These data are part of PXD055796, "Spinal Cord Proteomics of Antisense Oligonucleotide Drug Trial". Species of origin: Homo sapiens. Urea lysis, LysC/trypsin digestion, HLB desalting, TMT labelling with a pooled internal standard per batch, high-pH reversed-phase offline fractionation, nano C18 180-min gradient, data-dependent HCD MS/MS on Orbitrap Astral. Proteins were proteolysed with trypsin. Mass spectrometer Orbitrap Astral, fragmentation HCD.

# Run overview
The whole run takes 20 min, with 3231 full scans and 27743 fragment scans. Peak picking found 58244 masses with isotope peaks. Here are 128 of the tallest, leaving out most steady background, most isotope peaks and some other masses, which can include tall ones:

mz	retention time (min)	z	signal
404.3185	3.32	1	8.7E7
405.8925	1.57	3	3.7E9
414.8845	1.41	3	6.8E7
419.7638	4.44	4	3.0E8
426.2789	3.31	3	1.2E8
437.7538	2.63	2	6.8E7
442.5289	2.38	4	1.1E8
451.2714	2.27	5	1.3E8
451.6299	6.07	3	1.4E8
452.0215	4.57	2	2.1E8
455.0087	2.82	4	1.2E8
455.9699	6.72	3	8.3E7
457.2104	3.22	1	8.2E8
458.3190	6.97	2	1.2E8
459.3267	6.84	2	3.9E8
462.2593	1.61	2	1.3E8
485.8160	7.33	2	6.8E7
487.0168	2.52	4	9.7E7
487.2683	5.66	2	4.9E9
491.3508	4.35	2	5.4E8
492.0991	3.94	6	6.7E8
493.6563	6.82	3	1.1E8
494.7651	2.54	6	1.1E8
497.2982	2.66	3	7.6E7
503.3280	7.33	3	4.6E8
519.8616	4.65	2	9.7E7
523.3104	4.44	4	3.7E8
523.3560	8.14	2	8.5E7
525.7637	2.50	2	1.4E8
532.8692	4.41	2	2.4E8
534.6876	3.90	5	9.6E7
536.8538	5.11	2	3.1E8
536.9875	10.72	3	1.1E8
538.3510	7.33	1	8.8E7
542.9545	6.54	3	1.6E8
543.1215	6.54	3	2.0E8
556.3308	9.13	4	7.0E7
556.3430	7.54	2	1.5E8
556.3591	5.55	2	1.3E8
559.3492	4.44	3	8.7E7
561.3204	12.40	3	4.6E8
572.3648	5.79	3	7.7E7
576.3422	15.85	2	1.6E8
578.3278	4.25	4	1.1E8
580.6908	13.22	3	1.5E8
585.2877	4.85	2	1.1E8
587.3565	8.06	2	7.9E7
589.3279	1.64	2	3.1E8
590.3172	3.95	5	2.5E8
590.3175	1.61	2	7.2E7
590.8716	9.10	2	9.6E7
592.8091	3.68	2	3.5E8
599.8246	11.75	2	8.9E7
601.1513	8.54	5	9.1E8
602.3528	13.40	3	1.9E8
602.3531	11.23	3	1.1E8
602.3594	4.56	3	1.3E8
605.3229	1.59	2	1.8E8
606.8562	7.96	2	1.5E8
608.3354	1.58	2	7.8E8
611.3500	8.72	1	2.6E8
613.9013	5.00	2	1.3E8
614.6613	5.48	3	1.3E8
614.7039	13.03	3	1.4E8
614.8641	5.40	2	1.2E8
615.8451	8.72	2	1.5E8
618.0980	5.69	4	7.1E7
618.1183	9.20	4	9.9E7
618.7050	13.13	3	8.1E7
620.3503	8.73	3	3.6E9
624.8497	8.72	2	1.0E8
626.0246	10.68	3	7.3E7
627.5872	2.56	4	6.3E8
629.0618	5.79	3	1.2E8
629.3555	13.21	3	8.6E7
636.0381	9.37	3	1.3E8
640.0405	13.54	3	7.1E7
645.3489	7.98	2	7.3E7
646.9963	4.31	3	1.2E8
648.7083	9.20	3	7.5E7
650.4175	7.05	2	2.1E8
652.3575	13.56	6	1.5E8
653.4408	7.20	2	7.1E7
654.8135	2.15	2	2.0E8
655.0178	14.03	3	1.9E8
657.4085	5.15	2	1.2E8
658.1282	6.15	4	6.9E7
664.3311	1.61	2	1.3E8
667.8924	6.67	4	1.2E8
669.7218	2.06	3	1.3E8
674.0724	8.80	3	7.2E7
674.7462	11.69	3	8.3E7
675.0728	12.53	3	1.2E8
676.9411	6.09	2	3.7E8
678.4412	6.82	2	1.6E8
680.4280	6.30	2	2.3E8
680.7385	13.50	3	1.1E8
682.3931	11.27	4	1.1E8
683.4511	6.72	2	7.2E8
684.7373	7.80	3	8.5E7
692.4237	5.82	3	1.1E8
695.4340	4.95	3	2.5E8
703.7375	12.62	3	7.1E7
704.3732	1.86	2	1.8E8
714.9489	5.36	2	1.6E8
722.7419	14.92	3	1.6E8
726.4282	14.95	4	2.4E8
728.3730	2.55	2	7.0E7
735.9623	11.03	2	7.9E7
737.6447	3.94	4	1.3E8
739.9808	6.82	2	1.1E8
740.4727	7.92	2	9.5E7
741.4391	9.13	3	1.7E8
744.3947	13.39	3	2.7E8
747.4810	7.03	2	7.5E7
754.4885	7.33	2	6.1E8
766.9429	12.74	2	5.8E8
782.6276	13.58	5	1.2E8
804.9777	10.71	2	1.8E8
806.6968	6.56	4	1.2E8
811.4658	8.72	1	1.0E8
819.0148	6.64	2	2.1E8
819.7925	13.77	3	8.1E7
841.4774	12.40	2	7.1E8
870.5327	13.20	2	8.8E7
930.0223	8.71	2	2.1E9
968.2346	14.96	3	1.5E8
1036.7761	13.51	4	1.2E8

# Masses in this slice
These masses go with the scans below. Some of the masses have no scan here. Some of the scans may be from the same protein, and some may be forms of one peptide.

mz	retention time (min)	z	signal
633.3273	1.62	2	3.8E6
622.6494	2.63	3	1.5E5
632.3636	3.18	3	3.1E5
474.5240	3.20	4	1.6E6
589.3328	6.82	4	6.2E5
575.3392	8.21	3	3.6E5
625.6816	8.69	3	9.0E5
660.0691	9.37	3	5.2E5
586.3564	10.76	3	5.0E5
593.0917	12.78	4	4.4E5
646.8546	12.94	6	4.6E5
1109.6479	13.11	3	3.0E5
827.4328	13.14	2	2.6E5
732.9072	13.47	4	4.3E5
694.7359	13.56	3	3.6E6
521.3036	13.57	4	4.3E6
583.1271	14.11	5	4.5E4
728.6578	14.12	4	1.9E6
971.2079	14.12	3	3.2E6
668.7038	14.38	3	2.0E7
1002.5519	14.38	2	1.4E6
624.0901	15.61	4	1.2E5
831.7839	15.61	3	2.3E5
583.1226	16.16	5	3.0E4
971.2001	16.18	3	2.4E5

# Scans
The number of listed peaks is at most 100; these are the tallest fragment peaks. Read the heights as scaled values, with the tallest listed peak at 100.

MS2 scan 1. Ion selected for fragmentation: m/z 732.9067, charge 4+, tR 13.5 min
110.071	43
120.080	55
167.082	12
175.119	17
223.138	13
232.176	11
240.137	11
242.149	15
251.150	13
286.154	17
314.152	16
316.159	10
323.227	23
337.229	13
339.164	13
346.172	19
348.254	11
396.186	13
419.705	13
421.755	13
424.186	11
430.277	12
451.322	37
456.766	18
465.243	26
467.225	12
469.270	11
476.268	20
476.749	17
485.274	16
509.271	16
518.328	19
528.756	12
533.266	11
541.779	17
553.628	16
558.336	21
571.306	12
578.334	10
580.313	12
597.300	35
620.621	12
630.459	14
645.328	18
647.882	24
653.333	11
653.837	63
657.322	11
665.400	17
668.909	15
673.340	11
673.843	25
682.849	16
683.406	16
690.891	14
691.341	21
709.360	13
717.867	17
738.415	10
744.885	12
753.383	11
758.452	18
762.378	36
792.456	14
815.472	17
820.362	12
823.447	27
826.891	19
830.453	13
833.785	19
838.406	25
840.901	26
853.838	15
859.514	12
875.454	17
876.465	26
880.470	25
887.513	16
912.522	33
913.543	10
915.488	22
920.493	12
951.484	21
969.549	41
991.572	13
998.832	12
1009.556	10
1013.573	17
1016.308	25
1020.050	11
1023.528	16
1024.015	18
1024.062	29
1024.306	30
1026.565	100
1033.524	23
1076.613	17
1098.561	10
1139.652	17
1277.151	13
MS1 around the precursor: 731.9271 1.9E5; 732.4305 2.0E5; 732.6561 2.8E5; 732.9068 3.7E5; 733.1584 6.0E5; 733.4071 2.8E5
Candidate: [+304.2071]-GM[+15.9949]GSGQLQNLGAAVAILGGPGTVQGVVR picked at isotope +1 (0.90)
Peak assignments:
  175.119 y(1)
  242.149 int LGA
  430.277 y(4)
  456.766 y(9)^2+
  476.268 y(10)-18^2+
  485.274 y(10)^2+
  509.271 b(2)
  558.336 y(5)
  758.452 y(7)
  815.472 y(8)
  838.406 b(6)
  912.522 y(9)
  951.484 b(7)
  969.549 y(10)
  1026.565 y(11)
  1139.652 y(12)

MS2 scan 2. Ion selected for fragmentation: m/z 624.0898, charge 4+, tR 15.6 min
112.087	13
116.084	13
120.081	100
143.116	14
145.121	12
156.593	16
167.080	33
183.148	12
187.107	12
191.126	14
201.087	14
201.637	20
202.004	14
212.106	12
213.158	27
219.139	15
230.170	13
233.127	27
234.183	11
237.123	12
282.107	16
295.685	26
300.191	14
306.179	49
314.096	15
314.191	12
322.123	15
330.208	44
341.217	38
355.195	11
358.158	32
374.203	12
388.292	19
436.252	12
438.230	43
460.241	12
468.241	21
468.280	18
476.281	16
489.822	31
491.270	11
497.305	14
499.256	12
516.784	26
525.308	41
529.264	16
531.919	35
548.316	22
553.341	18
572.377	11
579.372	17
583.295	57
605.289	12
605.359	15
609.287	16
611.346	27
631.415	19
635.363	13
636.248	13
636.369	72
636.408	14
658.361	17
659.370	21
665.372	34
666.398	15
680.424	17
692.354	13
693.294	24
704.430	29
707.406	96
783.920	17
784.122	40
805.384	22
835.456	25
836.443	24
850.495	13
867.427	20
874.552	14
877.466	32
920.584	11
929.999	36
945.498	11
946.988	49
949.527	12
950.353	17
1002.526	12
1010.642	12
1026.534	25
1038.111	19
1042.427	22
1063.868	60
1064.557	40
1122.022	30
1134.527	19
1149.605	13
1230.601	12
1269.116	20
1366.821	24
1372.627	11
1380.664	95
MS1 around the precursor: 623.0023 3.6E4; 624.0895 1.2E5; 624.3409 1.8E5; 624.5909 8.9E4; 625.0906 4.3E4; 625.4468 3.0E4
Candidate: [+304.2071]-MSIAELDPSIAVGFFC[+57.0215]K[+304.2071] (0.90)
Peak assignments:
  120.081 immonium F
  306.179 y(2)^2+
  436.252 b(1)
  611.346 y(2)
  636.369 b(3)
  658.361 y(9)-17^2+
  707.406 b(4)
  836.443 b(5)
  949.527 b(6)
  1064.557 b(7)

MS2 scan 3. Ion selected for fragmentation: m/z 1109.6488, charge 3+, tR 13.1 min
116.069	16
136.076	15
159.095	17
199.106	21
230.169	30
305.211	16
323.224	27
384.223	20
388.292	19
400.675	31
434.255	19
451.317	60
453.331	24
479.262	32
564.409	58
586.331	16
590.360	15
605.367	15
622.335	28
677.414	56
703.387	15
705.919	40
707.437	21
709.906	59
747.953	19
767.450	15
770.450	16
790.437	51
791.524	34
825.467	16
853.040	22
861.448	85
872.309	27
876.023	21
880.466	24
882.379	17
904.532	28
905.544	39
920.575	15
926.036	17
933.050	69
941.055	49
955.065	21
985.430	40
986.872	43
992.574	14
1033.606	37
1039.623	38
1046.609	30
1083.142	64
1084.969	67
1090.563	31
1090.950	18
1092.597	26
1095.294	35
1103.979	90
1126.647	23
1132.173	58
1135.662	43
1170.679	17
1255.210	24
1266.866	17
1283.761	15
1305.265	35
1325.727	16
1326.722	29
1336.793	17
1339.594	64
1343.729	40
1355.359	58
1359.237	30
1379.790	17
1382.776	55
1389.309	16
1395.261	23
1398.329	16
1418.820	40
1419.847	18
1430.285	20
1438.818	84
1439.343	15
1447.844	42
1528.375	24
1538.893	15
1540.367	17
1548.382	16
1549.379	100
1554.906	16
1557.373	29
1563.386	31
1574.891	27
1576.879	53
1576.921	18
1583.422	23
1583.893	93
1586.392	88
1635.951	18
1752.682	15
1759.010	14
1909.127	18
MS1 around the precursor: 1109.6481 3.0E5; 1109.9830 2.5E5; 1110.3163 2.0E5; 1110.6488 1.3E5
Candidate: [+304.2071]-EVANAVVRPLGQVLGTPSVAGSENLLK[+304.2071] (0.99)
Peak assignments:
  305.211 tag ion
  384.223 int NAVV
  434.255 b(1)
  451.317 y(1)
  564.409 y(2)
  677.414 b(10)^2+
  705.919 b(11)^2+
  709.906 y(11)^2+
  791.524 y(4)
  876.023 b(14)^2+
  904.532 b(15)^2+
  920.575 y(5)
  955.065 b(16)^2+
  1046.609 y(7)-18
  1103.979 p-17^3+
  1126.647 b(8)-17
  1132.173 b(20)^2+
  1135.662 y(8)
  1170.679 y(20)^2+
  1305.265 y(23)^2+
  1325.727 b(24)^2+
  1336.793 b(10)-17
  1389.309 y(25)-17^2+
  1418.820 y(11)
  1430.285 b(26)-17^2+
  1438.818 b(26)^2+
  1538.893 b(12)
  1576.879 y(13)
  1909.127 b(16)

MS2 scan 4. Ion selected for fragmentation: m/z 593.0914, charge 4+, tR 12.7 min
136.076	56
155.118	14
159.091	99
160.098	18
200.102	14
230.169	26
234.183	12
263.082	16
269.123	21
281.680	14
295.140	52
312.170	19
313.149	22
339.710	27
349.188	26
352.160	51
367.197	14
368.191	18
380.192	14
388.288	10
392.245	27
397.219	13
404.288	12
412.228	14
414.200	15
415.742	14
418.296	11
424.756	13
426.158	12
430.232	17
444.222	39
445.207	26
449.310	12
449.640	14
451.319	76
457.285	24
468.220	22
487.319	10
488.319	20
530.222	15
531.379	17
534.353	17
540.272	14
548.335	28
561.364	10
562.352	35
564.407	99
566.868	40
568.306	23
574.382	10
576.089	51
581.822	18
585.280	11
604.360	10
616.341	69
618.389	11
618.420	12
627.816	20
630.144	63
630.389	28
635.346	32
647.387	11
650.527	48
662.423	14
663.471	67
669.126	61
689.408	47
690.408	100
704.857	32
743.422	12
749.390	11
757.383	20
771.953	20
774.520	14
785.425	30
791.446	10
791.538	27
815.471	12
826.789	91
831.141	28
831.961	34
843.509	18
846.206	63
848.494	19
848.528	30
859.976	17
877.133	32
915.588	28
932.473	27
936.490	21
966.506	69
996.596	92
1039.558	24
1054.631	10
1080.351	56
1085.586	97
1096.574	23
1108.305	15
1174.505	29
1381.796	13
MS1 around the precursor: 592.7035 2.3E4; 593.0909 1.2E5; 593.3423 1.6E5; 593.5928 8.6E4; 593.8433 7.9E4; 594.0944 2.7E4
Candidate: [+304.2071]-SIGQWYGPNTVAQVLK[+304.2071] (0.99)
Peak assignments:
  136.076 immonium Y
  159.091 immonium W
  269.123 int GPN
  295.140 int PNT-18
  313.149 int PNT
  392.245 b(1)
  451.319 y(1)
  487.319 b(2)-18
  534.353 a(3)
  562.352 b(3)
  564.407 y(2)
  663.471 y(3)
  690.408 b(4)
  791.538 y(4)
  831.961 y(12)-17^2+
  1039.558 b(6)
  1096.574 b(7)

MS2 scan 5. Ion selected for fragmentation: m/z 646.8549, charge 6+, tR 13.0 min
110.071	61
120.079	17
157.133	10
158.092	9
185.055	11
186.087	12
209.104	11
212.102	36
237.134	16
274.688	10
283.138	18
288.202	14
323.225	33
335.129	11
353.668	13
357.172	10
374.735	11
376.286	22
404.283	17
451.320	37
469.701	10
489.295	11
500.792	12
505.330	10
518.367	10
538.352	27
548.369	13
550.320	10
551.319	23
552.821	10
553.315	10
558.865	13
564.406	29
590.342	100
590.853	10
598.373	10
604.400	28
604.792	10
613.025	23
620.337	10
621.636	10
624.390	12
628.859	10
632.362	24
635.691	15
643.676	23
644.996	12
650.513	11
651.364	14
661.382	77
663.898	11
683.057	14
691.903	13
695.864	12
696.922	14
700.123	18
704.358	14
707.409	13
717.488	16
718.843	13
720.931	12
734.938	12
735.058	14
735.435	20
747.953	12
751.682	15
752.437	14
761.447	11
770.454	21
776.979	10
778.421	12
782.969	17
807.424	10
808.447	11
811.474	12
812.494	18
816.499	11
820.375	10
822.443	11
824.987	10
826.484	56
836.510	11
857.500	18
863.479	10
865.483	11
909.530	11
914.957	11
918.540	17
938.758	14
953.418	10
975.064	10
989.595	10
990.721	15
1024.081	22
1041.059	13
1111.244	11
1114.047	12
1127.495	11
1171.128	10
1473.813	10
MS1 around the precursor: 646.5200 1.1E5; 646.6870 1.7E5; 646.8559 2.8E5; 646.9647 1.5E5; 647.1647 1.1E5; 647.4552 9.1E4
Candidate: [+304.2071]-VADALTNAVAHVDDMPNALSALSDLHAHK[+304.2071]LR picked at isotope +2 (0.80); alternatively another sequence or form (0.20)
Peak assignments:
  110.071 immonium H
  158.092 y(1)-17
  283.138 int PNA
  288.202 y(2)
  376.286 a(1)
  404.283 b(1)
  551.319 y(12)^3+
  590.342 b(3)
  643.676 p-17^6+
  661.382 b(4)
  683.057 y(16)^3+
  782.969 y(11)^2+
  826.484 y(12)^2+
  857.500 b(6)-18
  909.530 y(14)-18^2+
  918.540 y(14)^2+
  1024.081 y(16)^2+

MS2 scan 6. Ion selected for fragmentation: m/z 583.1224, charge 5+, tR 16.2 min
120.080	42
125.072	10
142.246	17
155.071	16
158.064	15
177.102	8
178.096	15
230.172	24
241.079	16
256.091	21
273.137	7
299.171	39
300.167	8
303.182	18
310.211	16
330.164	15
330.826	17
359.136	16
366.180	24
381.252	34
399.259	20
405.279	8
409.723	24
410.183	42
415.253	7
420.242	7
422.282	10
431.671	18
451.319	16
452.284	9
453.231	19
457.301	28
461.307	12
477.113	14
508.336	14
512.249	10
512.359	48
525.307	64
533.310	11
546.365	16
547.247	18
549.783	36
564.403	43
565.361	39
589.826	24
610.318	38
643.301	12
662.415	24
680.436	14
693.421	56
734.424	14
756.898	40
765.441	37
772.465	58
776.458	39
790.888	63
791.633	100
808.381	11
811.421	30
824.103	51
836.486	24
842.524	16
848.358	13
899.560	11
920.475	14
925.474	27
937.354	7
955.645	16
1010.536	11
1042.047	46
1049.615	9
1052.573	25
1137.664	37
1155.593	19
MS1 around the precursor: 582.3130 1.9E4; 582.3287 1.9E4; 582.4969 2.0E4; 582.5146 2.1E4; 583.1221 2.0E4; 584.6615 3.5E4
Candidate: [+304.2071]-GLAFIQDPDGYWIEILNPNK[+304.2071] (0.90)
Peak assignments:
  120.080 immonium F
  451.319 y(1)
  546.365 b(3)
  565.361 y(2)
  662.415 y(3)
  693.421 b(4)
  776.458 y(4)

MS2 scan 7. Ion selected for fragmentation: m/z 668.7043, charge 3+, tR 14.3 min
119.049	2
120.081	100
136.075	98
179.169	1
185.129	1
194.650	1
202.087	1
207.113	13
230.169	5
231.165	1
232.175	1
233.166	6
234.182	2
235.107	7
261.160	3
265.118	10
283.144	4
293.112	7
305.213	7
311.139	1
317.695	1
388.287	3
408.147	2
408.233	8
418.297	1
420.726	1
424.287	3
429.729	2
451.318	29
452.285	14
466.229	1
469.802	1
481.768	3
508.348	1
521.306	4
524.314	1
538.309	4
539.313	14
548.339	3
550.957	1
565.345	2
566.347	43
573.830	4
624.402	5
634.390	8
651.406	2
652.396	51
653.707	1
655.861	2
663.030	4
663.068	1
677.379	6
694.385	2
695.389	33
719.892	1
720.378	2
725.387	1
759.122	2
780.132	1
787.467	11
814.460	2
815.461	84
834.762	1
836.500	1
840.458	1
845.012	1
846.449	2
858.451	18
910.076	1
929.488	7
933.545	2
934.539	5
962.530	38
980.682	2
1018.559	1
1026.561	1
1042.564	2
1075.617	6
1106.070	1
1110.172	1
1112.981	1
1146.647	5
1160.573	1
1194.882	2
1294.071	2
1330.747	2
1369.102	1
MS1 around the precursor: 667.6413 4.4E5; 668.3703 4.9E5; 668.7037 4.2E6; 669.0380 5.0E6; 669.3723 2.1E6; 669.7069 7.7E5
Candidate: [+304.2071]-FSLYFLAYEDK[+304.2071] (0.99)
Peak assignments:
  120.081 immonium F
  136.075 immonium Y
  185.129 int LA
  207.113 int AY-28
  233.166 int FL-28
  235.107 int AY
  261.160 int FL
  265.118 int YE-28
  283.144 int YF-28
  293.112 int YE
  305.213 tag ion
  311.139 int YF
  420.726 y(4)-18^2+
  424.287 a(1)
  429.729 y(4)^2+
  451.318 y(1)
  452.285 b(1)
  521.306 b(2)-18
  539.313 b(2)
  548.339 y(2)-18
  566.347 y(2)
  624.402 a(3)
  634.390 b(3)-18
  652.396 b(3)
  663.030 p-17^3+
  677.379 y(3)-18
  695.389 y(3)
  787.467 a(4)
  815.461 b(4)
  858.451 y(4)
  929.488 y(5)
  934.539 a(5)
  962.530 b(5)
  1042.564 y(6)
  1075.617 b(6)
  1146.647 b(7)

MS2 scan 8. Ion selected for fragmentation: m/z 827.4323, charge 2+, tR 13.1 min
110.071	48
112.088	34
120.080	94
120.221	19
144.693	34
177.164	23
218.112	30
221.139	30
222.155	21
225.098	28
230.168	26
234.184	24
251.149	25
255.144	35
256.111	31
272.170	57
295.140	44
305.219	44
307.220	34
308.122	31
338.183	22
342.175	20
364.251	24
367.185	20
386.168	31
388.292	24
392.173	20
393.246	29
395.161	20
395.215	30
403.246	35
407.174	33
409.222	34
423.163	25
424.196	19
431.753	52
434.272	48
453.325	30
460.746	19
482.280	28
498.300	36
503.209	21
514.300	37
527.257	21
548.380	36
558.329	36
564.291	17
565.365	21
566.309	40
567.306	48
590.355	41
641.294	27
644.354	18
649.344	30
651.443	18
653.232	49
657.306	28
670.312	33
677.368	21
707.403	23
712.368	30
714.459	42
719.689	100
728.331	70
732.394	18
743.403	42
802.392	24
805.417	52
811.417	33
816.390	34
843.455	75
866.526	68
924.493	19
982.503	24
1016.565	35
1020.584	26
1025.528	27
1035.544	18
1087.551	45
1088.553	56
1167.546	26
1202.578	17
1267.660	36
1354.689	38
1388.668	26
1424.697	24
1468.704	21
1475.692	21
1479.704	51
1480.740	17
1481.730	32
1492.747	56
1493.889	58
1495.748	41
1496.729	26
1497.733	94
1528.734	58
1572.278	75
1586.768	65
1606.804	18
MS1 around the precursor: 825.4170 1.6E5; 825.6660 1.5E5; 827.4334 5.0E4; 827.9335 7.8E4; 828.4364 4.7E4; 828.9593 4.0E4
Candidate: [+304.2071]-FDYIFFTGSPR (0.90)
Peak assignments:
  120.080 immonium F
  255.144 y(2)-17
  272.170 y(2)
  342.175 y(3)-17
  567.306 b(2)
  712.368 b(3)-18
  811.417 y(7)
  843.455 b(4)
  924.493 y(8)
  1087.551 y(9)
  1088.553 y(9) isotope
  1202.578 y(10)

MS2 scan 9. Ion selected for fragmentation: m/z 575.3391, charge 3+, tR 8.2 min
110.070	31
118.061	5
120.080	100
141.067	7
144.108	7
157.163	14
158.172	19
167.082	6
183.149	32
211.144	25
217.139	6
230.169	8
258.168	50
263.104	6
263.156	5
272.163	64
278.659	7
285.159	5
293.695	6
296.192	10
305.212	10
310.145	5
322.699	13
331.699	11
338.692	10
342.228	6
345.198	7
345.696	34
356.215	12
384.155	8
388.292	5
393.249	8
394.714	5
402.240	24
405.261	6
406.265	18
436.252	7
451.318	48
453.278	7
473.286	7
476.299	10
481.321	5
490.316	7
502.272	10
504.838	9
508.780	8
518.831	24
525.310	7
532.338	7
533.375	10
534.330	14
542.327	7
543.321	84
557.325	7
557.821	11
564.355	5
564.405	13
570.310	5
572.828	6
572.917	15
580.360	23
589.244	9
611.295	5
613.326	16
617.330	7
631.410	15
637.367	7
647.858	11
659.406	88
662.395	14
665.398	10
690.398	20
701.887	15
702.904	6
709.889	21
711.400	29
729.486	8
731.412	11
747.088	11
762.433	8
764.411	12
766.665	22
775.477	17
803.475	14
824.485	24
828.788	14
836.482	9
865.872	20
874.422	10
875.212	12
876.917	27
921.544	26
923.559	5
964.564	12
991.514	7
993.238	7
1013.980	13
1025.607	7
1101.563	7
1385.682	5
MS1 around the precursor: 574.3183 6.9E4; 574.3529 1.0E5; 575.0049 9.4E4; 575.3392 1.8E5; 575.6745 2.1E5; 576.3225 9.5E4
Candidate: [+304.2071]-THFLPLMEK[+304.2071] (0.99)
Peak assignments:
  110.070 immonium H
  120.080 immonium F
  263.156 b(2)-18^2+
  272.163 b(2)^2+
  305.212 tag ion
  345.696 b(3)^2+
  402.240 b(4)^2+
  406.265 b(1)
  451.318 y(1)
  525.310 b(2)-18
  543.321 b(2)
  572.828 b(7)^2+
  580.360 y(2)
  662.395 a(3)
  690.398 b(3)
  711.400 y(3)
  775.477 a(4)
  803.475 b(4)
  824.485 y(4)
  921.544 y(5)

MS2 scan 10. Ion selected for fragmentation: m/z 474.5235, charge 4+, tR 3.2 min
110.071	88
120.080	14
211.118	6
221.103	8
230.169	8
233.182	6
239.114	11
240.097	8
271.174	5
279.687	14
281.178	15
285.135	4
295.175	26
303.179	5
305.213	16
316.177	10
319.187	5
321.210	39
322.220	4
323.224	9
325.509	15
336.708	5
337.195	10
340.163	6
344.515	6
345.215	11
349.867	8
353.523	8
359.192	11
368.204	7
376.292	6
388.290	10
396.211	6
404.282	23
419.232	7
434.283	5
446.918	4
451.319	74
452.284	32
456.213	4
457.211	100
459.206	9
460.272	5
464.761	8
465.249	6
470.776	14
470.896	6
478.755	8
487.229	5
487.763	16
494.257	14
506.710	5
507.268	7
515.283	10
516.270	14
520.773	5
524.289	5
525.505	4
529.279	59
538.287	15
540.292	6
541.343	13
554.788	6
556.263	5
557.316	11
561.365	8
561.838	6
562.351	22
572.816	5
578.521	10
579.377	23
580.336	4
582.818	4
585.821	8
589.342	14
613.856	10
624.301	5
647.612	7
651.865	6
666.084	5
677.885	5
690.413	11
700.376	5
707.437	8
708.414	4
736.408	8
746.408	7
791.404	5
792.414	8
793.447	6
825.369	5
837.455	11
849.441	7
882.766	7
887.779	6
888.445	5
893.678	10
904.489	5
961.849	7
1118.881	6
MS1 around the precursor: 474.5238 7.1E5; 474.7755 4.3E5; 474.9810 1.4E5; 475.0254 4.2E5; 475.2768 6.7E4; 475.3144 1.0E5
Candidate: [+304.2071]-FHFTHTIQQK[+304.2071] (0.99)
Peak assignments:
  110.071 immonium H
  120.080 immonium F
  211.118 int TH-28
  221.103 int TH-18
  239.114 int TH
  285.135 int HF
  295.175 b(2)^2+
  305.213 tag ion
  325.509 b(5)^3+
  340.163 int THT
  359.192 b(6)^3+
  419.232 b(4)^2+
  451.319 y(1)
  452.284 b(1)
  478.755 b(5)-18^2+
  487.229 int FTHT
  487.763 b(5)^2+
  529.279 b(6)-18^2+
  538.287 b(6)^2+
  561.365 y(2)-18
  562.351 y(2)-17
  579.377 y(2)
  580.336 y(7)^2+
  585.821 b(7)-18^2+
  589.342 b(2)
  690.413 y(3)-17
  707.437 y(3)
  708.414 a(3)
  736.408 b(3)
  837.455 b(4)

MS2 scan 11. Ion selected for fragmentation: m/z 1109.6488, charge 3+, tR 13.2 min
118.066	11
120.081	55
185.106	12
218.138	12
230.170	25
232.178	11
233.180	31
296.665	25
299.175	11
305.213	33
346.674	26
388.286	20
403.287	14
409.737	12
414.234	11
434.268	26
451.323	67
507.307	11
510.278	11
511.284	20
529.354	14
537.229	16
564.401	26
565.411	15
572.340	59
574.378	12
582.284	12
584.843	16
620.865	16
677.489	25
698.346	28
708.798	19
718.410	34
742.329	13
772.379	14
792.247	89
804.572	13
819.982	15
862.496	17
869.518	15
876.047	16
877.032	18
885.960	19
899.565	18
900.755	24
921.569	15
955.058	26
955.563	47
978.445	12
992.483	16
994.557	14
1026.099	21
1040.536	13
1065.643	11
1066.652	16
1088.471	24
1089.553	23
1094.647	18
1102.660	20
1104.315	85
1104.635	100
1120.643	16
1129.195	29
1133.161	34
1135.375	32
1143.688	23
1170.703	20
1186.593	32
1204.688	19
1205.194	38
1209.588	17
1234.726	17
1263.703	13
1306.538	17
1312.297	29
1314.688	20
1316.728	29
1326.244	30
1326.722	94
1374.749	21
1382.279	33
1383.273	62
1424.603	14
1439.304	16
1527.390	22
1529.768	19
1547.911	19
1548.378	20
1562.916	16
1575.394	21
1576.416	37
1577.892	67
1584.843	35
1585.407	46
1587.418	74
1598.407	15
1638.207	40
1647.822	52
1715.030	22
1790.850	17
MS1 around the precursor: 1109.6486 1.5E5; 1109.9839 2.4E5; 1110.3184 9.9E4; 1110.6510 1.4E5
Same precursor as scan 3 and at about the same time. The peaks in common include that scan's b(16)^2+, y(1), y(2) and y(20)^2+.
Candidate: [+304.2071]-EVANAVVRPLGQVLGTPSVAGSENLLK[+304.2071] (0.90)
Peak assignments:
  305.213 tag ion
  451.323 y(1)
  564.401 y(2)
  572.340 b(8)^2+
  620.865 b(9)^2+
  677.489 y(3)
  718.410 b(4)
  955.058 b(16)^2+
  955.563 b(16)^2+ isotope
  1143.688 b(8)
  1170.703 y(20)^2+
  1234.726 y(9)
  1316.728 b(24)-18^2+
  1382.279 b(25)^2+

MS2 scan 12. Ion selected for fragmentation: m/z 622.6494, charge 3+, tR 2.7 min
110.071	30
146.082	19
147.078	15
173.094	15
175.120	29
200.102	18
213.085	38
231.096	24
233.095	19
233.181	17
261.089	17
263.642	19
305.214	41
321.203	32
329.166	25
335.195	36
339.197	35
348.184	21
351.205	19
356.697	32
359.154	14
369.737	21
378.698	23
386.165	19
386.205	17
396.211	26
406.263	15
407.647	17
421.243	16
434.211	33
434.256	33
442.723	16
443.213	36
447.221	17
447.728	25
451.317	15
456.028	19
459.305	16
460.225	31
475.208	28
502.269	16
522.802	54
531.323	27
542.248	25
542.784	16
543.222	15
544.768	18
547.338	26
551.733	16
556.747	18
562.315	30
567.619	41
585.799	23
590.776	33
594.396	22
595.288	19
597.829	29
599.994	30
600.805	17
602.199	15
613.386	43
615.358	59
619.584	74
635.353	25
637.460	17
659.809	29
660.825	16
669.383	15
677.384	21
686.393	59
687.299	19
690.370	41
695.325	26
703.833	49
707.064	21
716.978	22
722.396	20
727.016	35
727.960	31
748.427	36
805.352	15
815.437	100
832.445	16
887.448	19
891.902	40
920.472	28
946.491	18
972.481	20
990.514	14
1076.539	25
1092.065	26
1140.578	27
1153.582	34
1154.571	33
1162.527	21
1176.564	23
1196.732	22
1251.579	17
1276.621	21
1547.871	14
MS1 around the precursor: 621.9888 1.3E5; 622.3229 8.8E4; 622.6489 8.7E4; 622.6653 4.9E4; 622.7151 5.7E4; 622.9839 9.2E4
Candidate: [+304.2071]-EQQTEMEAIQAQR (0.99)
Peak assignments:
  175.120 y(1)
  305.214 tag ion
  406.263 a(1)
  434.256 b(1)
  502.269 y(4)
  562.315 b(2)
  615.358 y(5)
  686.393 y(6)
  690.370 b(3)
  815.437 y(7)
  920.472 b(5)
  946.491 y(8)
  1162.527 b(7)-18
  1176.564 y(10)
  1251.579 b(8)

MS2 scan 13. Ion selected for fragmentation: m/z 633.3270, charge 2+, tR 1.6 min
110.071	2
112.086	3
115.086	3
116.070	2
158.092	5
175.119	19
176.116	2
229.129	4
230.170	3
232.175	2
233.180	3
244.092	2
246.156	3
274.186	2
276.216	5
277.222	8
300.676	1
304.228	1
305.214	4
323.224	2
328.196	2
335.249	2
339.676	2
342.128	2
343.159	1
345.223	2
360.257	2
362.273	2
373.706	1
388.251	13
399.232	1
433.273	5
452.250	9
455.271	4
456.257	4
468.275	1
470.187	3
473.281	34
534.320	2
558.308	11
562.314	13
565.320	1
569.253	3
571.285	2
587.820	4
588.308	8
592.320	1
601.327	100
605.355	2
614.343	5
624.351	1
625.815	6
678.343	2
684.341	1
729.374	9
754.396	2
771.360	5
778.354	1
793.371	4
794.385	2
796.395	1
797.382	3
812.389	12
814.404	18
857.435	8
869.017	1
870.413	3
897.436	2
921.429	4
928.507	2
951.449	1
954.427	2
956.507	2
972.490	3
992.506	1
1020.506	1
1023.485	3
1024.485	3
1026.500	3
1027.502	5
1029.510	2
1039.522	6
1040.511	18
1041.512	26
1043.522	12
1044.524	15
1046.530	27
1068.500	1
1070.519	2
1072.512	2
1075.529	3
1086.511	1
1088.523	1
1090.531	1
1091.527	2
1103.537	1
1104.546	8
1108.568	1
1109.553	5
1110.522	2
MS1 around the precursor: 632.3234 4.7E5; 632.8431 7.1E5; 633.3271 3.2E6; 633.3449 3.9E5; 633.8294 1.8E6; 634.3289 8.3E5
Candidate: [+304.2071]-M[+15.9949]PEDQVAR (0.99)
Peak assignments:
  112.086 immonium R-17
  158.092 y(1)-17
  175.119 y(1)
  229.129 y(2)-17
  246.156 y(2)
  305.214 tag ion
  328.196 y(3)-17
  342.128 int PED
  343.159 int DQV
  345.223 y(3)
  452.250 b(1)
  455.271 y(4)-18
  456.257 y(4)-17
  470.187 int PEDQ
  473.281 y(4)
  569.253 int PEDQV
  571.285 y(5)-17
  588.308 y(5)
  601.327 p-64^2+
  614.343 b(3)-64
  678.343 b(3)
  729.374 b(4)-64
  793.371 b(4)
  796.395 y(7)-18
  797.382 y(7)-17
  814.404 y(7)
  857.435 b(5)-64
  921.429 b(5)
  992.506 a(6)
  1020.506 b(6)
  1091.527 b(7)

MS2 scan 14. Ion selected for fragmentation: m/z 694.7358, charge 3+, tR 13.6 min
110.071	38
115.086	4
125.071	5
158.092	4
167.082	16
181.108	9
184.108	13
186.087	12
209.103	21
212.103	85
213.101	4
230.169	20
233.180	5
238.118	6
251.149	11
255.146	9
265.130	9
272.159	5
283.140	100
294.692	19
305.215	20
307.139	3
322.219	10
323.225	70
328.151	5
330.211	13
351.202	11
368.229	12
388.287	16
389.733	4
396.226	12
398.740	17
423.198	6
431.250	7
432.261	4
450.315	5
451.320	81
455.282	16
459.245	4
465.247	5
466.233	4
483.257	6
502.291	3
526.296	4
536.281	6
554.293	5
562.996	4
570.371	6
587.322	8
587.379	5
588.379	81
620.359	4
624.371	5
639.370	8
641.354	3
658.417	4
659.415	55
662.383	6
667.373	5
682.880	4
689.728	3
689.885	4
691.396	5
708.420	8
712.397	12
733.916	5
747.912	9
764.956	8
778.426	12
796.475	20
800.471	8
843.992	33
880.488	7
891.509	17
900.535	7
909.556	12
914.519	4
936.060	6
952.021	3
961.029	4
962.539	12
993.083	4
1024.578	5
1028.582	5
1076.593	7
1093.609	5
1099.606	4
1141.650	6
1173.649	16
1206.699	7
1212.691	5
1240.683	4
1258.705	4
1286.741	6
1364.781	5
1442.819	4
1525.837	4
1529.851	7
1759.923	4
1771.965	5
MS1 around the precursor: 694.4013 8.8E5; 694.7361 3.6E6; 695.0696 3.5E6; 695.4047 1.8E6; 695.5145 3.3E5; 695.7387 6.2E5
Candidate: [+304.2071]-PNALSALSDLHAHK[+304.2071] (0.85); alternatively another sequence or form (0.15)
Peak assignments:
  110.071 immonium H
  272.159 int ALS
  294.692 y(2)^2+
  305.215 tag ion
  330.211 y(3)^2+
  398.740 y(4)^2+
  451.320 y(1)
  455.282 y(5)^2+
  459.245 int LHAH
  570.371 y(2)-18
  588.379 y(2)
  639.370 y(9)-18^2+
  659.415 y(3)
  682.880 y(10)-18^2+
  712.397 b(11)^2+
  747.912 b(12)^2+
  796.475 y(4)
  909.556 y(5)
  1024.578 y(6)
  1093.609 y(7)-18
  1173.649 b(9)
  1206.699 y(8)-18

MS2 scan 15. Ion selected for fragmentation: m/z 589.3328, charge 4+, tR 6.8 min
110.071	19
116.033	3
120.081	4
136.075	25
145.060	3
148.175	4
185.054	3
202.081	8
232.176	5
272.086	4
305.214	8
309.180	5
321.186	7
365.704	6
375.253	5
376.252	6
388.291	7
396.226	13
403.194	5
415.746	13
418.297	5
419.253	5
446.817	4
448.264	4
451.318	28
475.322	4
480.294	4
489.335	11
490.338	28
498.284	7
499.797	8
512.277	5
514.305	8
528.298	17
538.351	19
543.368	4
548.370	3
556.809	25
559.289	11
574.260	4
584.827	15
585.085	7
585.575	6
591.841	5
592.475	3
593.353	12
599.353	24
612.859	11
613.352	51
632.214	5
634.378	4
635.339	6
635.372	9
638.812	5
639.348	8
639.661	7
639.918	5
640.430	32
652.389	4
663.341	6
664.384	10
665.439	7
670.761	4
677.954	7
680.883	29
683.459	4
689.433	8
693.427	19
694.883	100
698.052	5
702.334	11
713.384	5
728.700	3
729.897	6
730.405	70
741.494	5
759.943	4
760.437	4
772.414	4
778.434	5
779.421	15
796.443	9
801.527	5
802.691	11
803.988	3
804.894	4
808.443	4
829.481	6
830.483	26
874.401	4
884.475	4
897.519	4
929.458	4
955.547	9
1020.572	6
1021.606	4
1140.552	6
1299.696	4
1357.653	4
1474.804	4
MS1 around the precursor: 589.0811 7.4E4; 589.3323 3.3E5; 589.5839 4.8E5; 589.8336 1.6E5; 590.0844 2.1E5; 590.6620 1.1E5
Candidate: [+304.2071]-AVAFHPAGGLYAVGSNSK[+304.2071] (0.99)
Peak assignments:
  110.071 immonium H
  120.081 immonium F
  136.075 immonium Y
  145.060 int GS
  202.081 int SN
  305.214 tag ion
  376.252 b(1)
  396.226 int PAGGL
  415.746 b(5)^2+
  448.264 y(6)^2+
  451.318 y(1)
  475.322 b(2)
  499.797 b(7)^2+
  528.298 b(8)^2+
  538.351 y(2)
  556.809 b(9)^2+
  559.289 int PAGGLY
  584.827 p-18^4+
  585.085 p-17^4+
  612.859 y(9)-18^2+
  613.352 b(10)^2+
  634.378 y(3)-18
  635.372 y(3)-17
  652.389 y(3)
  693.427 b(4)
  694.883 b(11)^2+
  730.405 b(12)^2+
  778.434 y(5)-18
  779.421 y(5)-17
  796.443 y(5)
  808.443 b(14)^2+
  830.483 b(5)

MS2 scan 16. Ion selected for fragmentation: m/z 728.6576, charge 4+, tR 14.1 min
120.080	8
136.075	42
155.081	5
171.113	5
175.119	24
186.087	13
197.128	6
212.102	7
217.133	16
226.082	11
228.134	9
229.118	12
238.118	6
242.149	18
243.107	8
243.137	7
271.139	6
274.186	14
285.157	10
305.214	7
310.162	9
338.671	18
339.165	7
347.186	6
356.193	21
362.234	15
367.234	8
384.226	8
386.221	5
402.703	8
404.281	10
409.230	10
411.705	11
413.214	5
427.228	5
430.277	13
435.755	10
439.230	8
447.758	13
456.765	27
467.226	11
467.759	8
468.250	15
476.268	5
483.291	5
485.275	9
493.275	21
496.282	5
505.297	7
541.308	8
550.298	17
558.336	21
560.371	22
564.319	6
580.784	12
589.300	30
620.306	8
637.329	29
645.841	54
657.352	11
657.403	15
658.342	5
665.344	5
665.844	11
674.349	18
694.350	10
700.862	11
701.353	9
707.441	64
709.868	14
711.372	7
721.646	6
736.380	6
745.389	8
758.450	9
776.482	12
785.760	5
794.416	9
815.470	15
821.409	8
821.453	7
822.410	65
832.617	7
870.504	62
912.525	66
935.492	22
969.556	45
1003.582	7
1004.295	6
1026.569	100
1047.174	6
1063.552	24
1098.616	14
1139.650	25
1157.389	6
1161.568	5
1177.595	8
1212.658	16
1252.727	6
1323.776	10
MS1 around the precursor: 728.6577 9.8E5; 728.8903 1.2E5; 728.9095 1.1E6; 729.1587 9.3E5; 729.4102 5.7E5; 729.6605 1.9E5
Candidate: [+304.2071]-GMGSGQLQNLGAAVAILGGPGTVQGVVR (0.99)
Peak assignments:
  155.081 int GP
  171.113 int LG
  175.119 y(1)
  186.087 int GQ
  212.102 int GGP
  228.134 int NL
  242.149 int QL
  243.107 int QN
  274.186 y(2)
  285.157 int NLG
  305.214 tag ion
  356.193 int LQN
  362.234 b(1)
  384.226 int VQGV
  413.214 int QNLG
  427.228 int GQLQ
  430.277 y(4)
  447.758 y(9)-18^2+
  456.765 y(9)^2+
  476.268 y(10)-18^2+
  485.275 y(10)^2+
  493.275 b(2)
  541.308 y(5)-17
  550.298 b(3)
  558.336 y(5)
  637.329 b(4)
  657.403 y(6)
  694.350 b(5)
  758.450 y(7)
  794.416 a(6)
  815.470 y(8)
  822.410 b(6)
  912.525 y(9)
  935.492 b(7)
  1026.569 y(11)
  1063.552 b(8)
  1139.650 y(12)
  1177.595 b(9)
  1252.727 y(13)
  1323.776 y(14)

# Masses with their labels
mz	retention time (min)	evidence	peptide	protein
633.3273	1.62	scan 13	[+304.2071]-M[+15.9949]PEDQVAR	NFASC
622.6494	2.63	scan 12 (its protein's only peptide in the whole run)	[+304.2071]-EQQTEMEAIQAQR	CEP250 (rests on one peptide)
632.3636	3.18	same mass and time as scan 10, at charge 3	[+304.2071]-FHFTHTIQQK[+304.2071]	NFASC
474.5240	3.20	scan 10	[+304.2071]-FHFTHTIQQK[+304.2071]	NFASC
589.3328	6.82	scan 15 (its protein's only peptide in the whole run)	[+304.2071]-AVAFHPAGGLYAVGSNSK[+304.2071]	WDR47 (rests on one peptide)
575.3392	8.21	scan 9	[+304.2071]-THFLPLMEK[+304.2071]	RYR2
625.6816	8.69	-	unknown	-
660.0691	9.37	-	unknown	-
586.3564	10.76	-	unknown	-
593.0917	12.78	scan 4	[+304.2071]-SIGQWYGPNTVAQVLK[+304.2071]	ATG4B
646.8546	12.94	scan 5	[+304.2071]-VADALTNAVAHVDDMPNALSALSDLHAHK[+304.2071]LR picked at isotope +2 (uncertain)	HBA1 (or a close relative), if the peptide is right
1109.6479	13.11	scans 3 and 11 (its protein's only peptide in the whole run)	[+304.2071]-EVANAVVRPLGQVLGTPSVAGSENLLK[+304.2071]	RALGAPB (rests on one peptide)
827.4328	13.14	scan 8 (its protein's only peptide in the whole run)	[+304.2071]-FDYIFFTGSPR	ALDH3B1 (rests on one peptide)
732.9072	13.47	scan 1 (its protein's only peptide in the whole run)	[+304.2071]-GM[+15.9949]GSGQLQNLGAAVAILGGPGTVQGVVR picked at isotope +1	CCS (rests on one peptide)
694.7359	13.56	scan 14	[+304.2071]-PNALSALSDLHAHK[+304.2071]	HBA1 (or a close relative)
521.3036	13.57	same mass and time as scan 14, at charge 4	[+304.2071]-PNALSALSDLHAHK[+304.2071]	HBA1 (or a close relative)
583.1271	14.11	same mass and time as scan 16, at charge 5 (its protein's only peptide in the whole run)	[+304.2071]-GMGSGQLQNLGAAVAILGGPGTVQGVVR	CCS (rests on one peptide)
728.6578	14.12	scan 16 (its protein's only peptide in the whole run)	[+304.2071]-GMGSGQLQNLGAAVAILGGPGTVQGVVR	CCS (rests on one peptide)
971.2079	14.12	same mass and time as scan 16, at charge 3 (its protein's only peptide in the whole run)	[+304.2071]-GMGSGQLQNLGAAVAILGGPGTVQGVVR	CCS (rests on one peptide)
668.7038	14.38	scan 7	[+304.2071]-FSLYFLAYEDK[+304.2071]	GLO1
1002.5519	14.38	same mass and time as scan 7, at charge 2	[+304.2071]-FSLYFLAYEDK[+304.2071]	GLO1
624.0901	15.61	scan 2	[+304.2071]-MSIAELDPSIAVGFFC[+57.0215]K[+304.2071]	ATG4B
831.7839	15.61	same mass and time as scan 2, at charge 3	[+304.2071]-MSIAELDPSIAVGFFC[+57.0215]K[+304.2071]	ATG4B
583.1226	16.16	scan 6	[+304.2071]-GLAFIQDPDGYWIEILNPNK[+304.2071]	GLO1
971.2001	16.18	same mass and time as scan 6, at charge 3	[+304.2071]-GLAFIQDPDGYWIEILNPNK[+304.2071]	GLO1

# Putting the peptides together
- Scans 2 and 4: 2 peptides of Cysteine protease ATG4B (ATG4B, Q9Y4P1). These scans cover residues 138-153 and 308-324 of its 393 residues.
- Scans 6 and 7: 2 peptides of Lactoylglutathione lyase (GLO1, Q04760). These scans cover residues 68-78 and 160-179 of its 184 residues.
- Scans 10 and 13: 2 peptides of Neurofascin (NFASC, O94856). These scans cover residues 217-226 and 527-534 of its 1347 residues.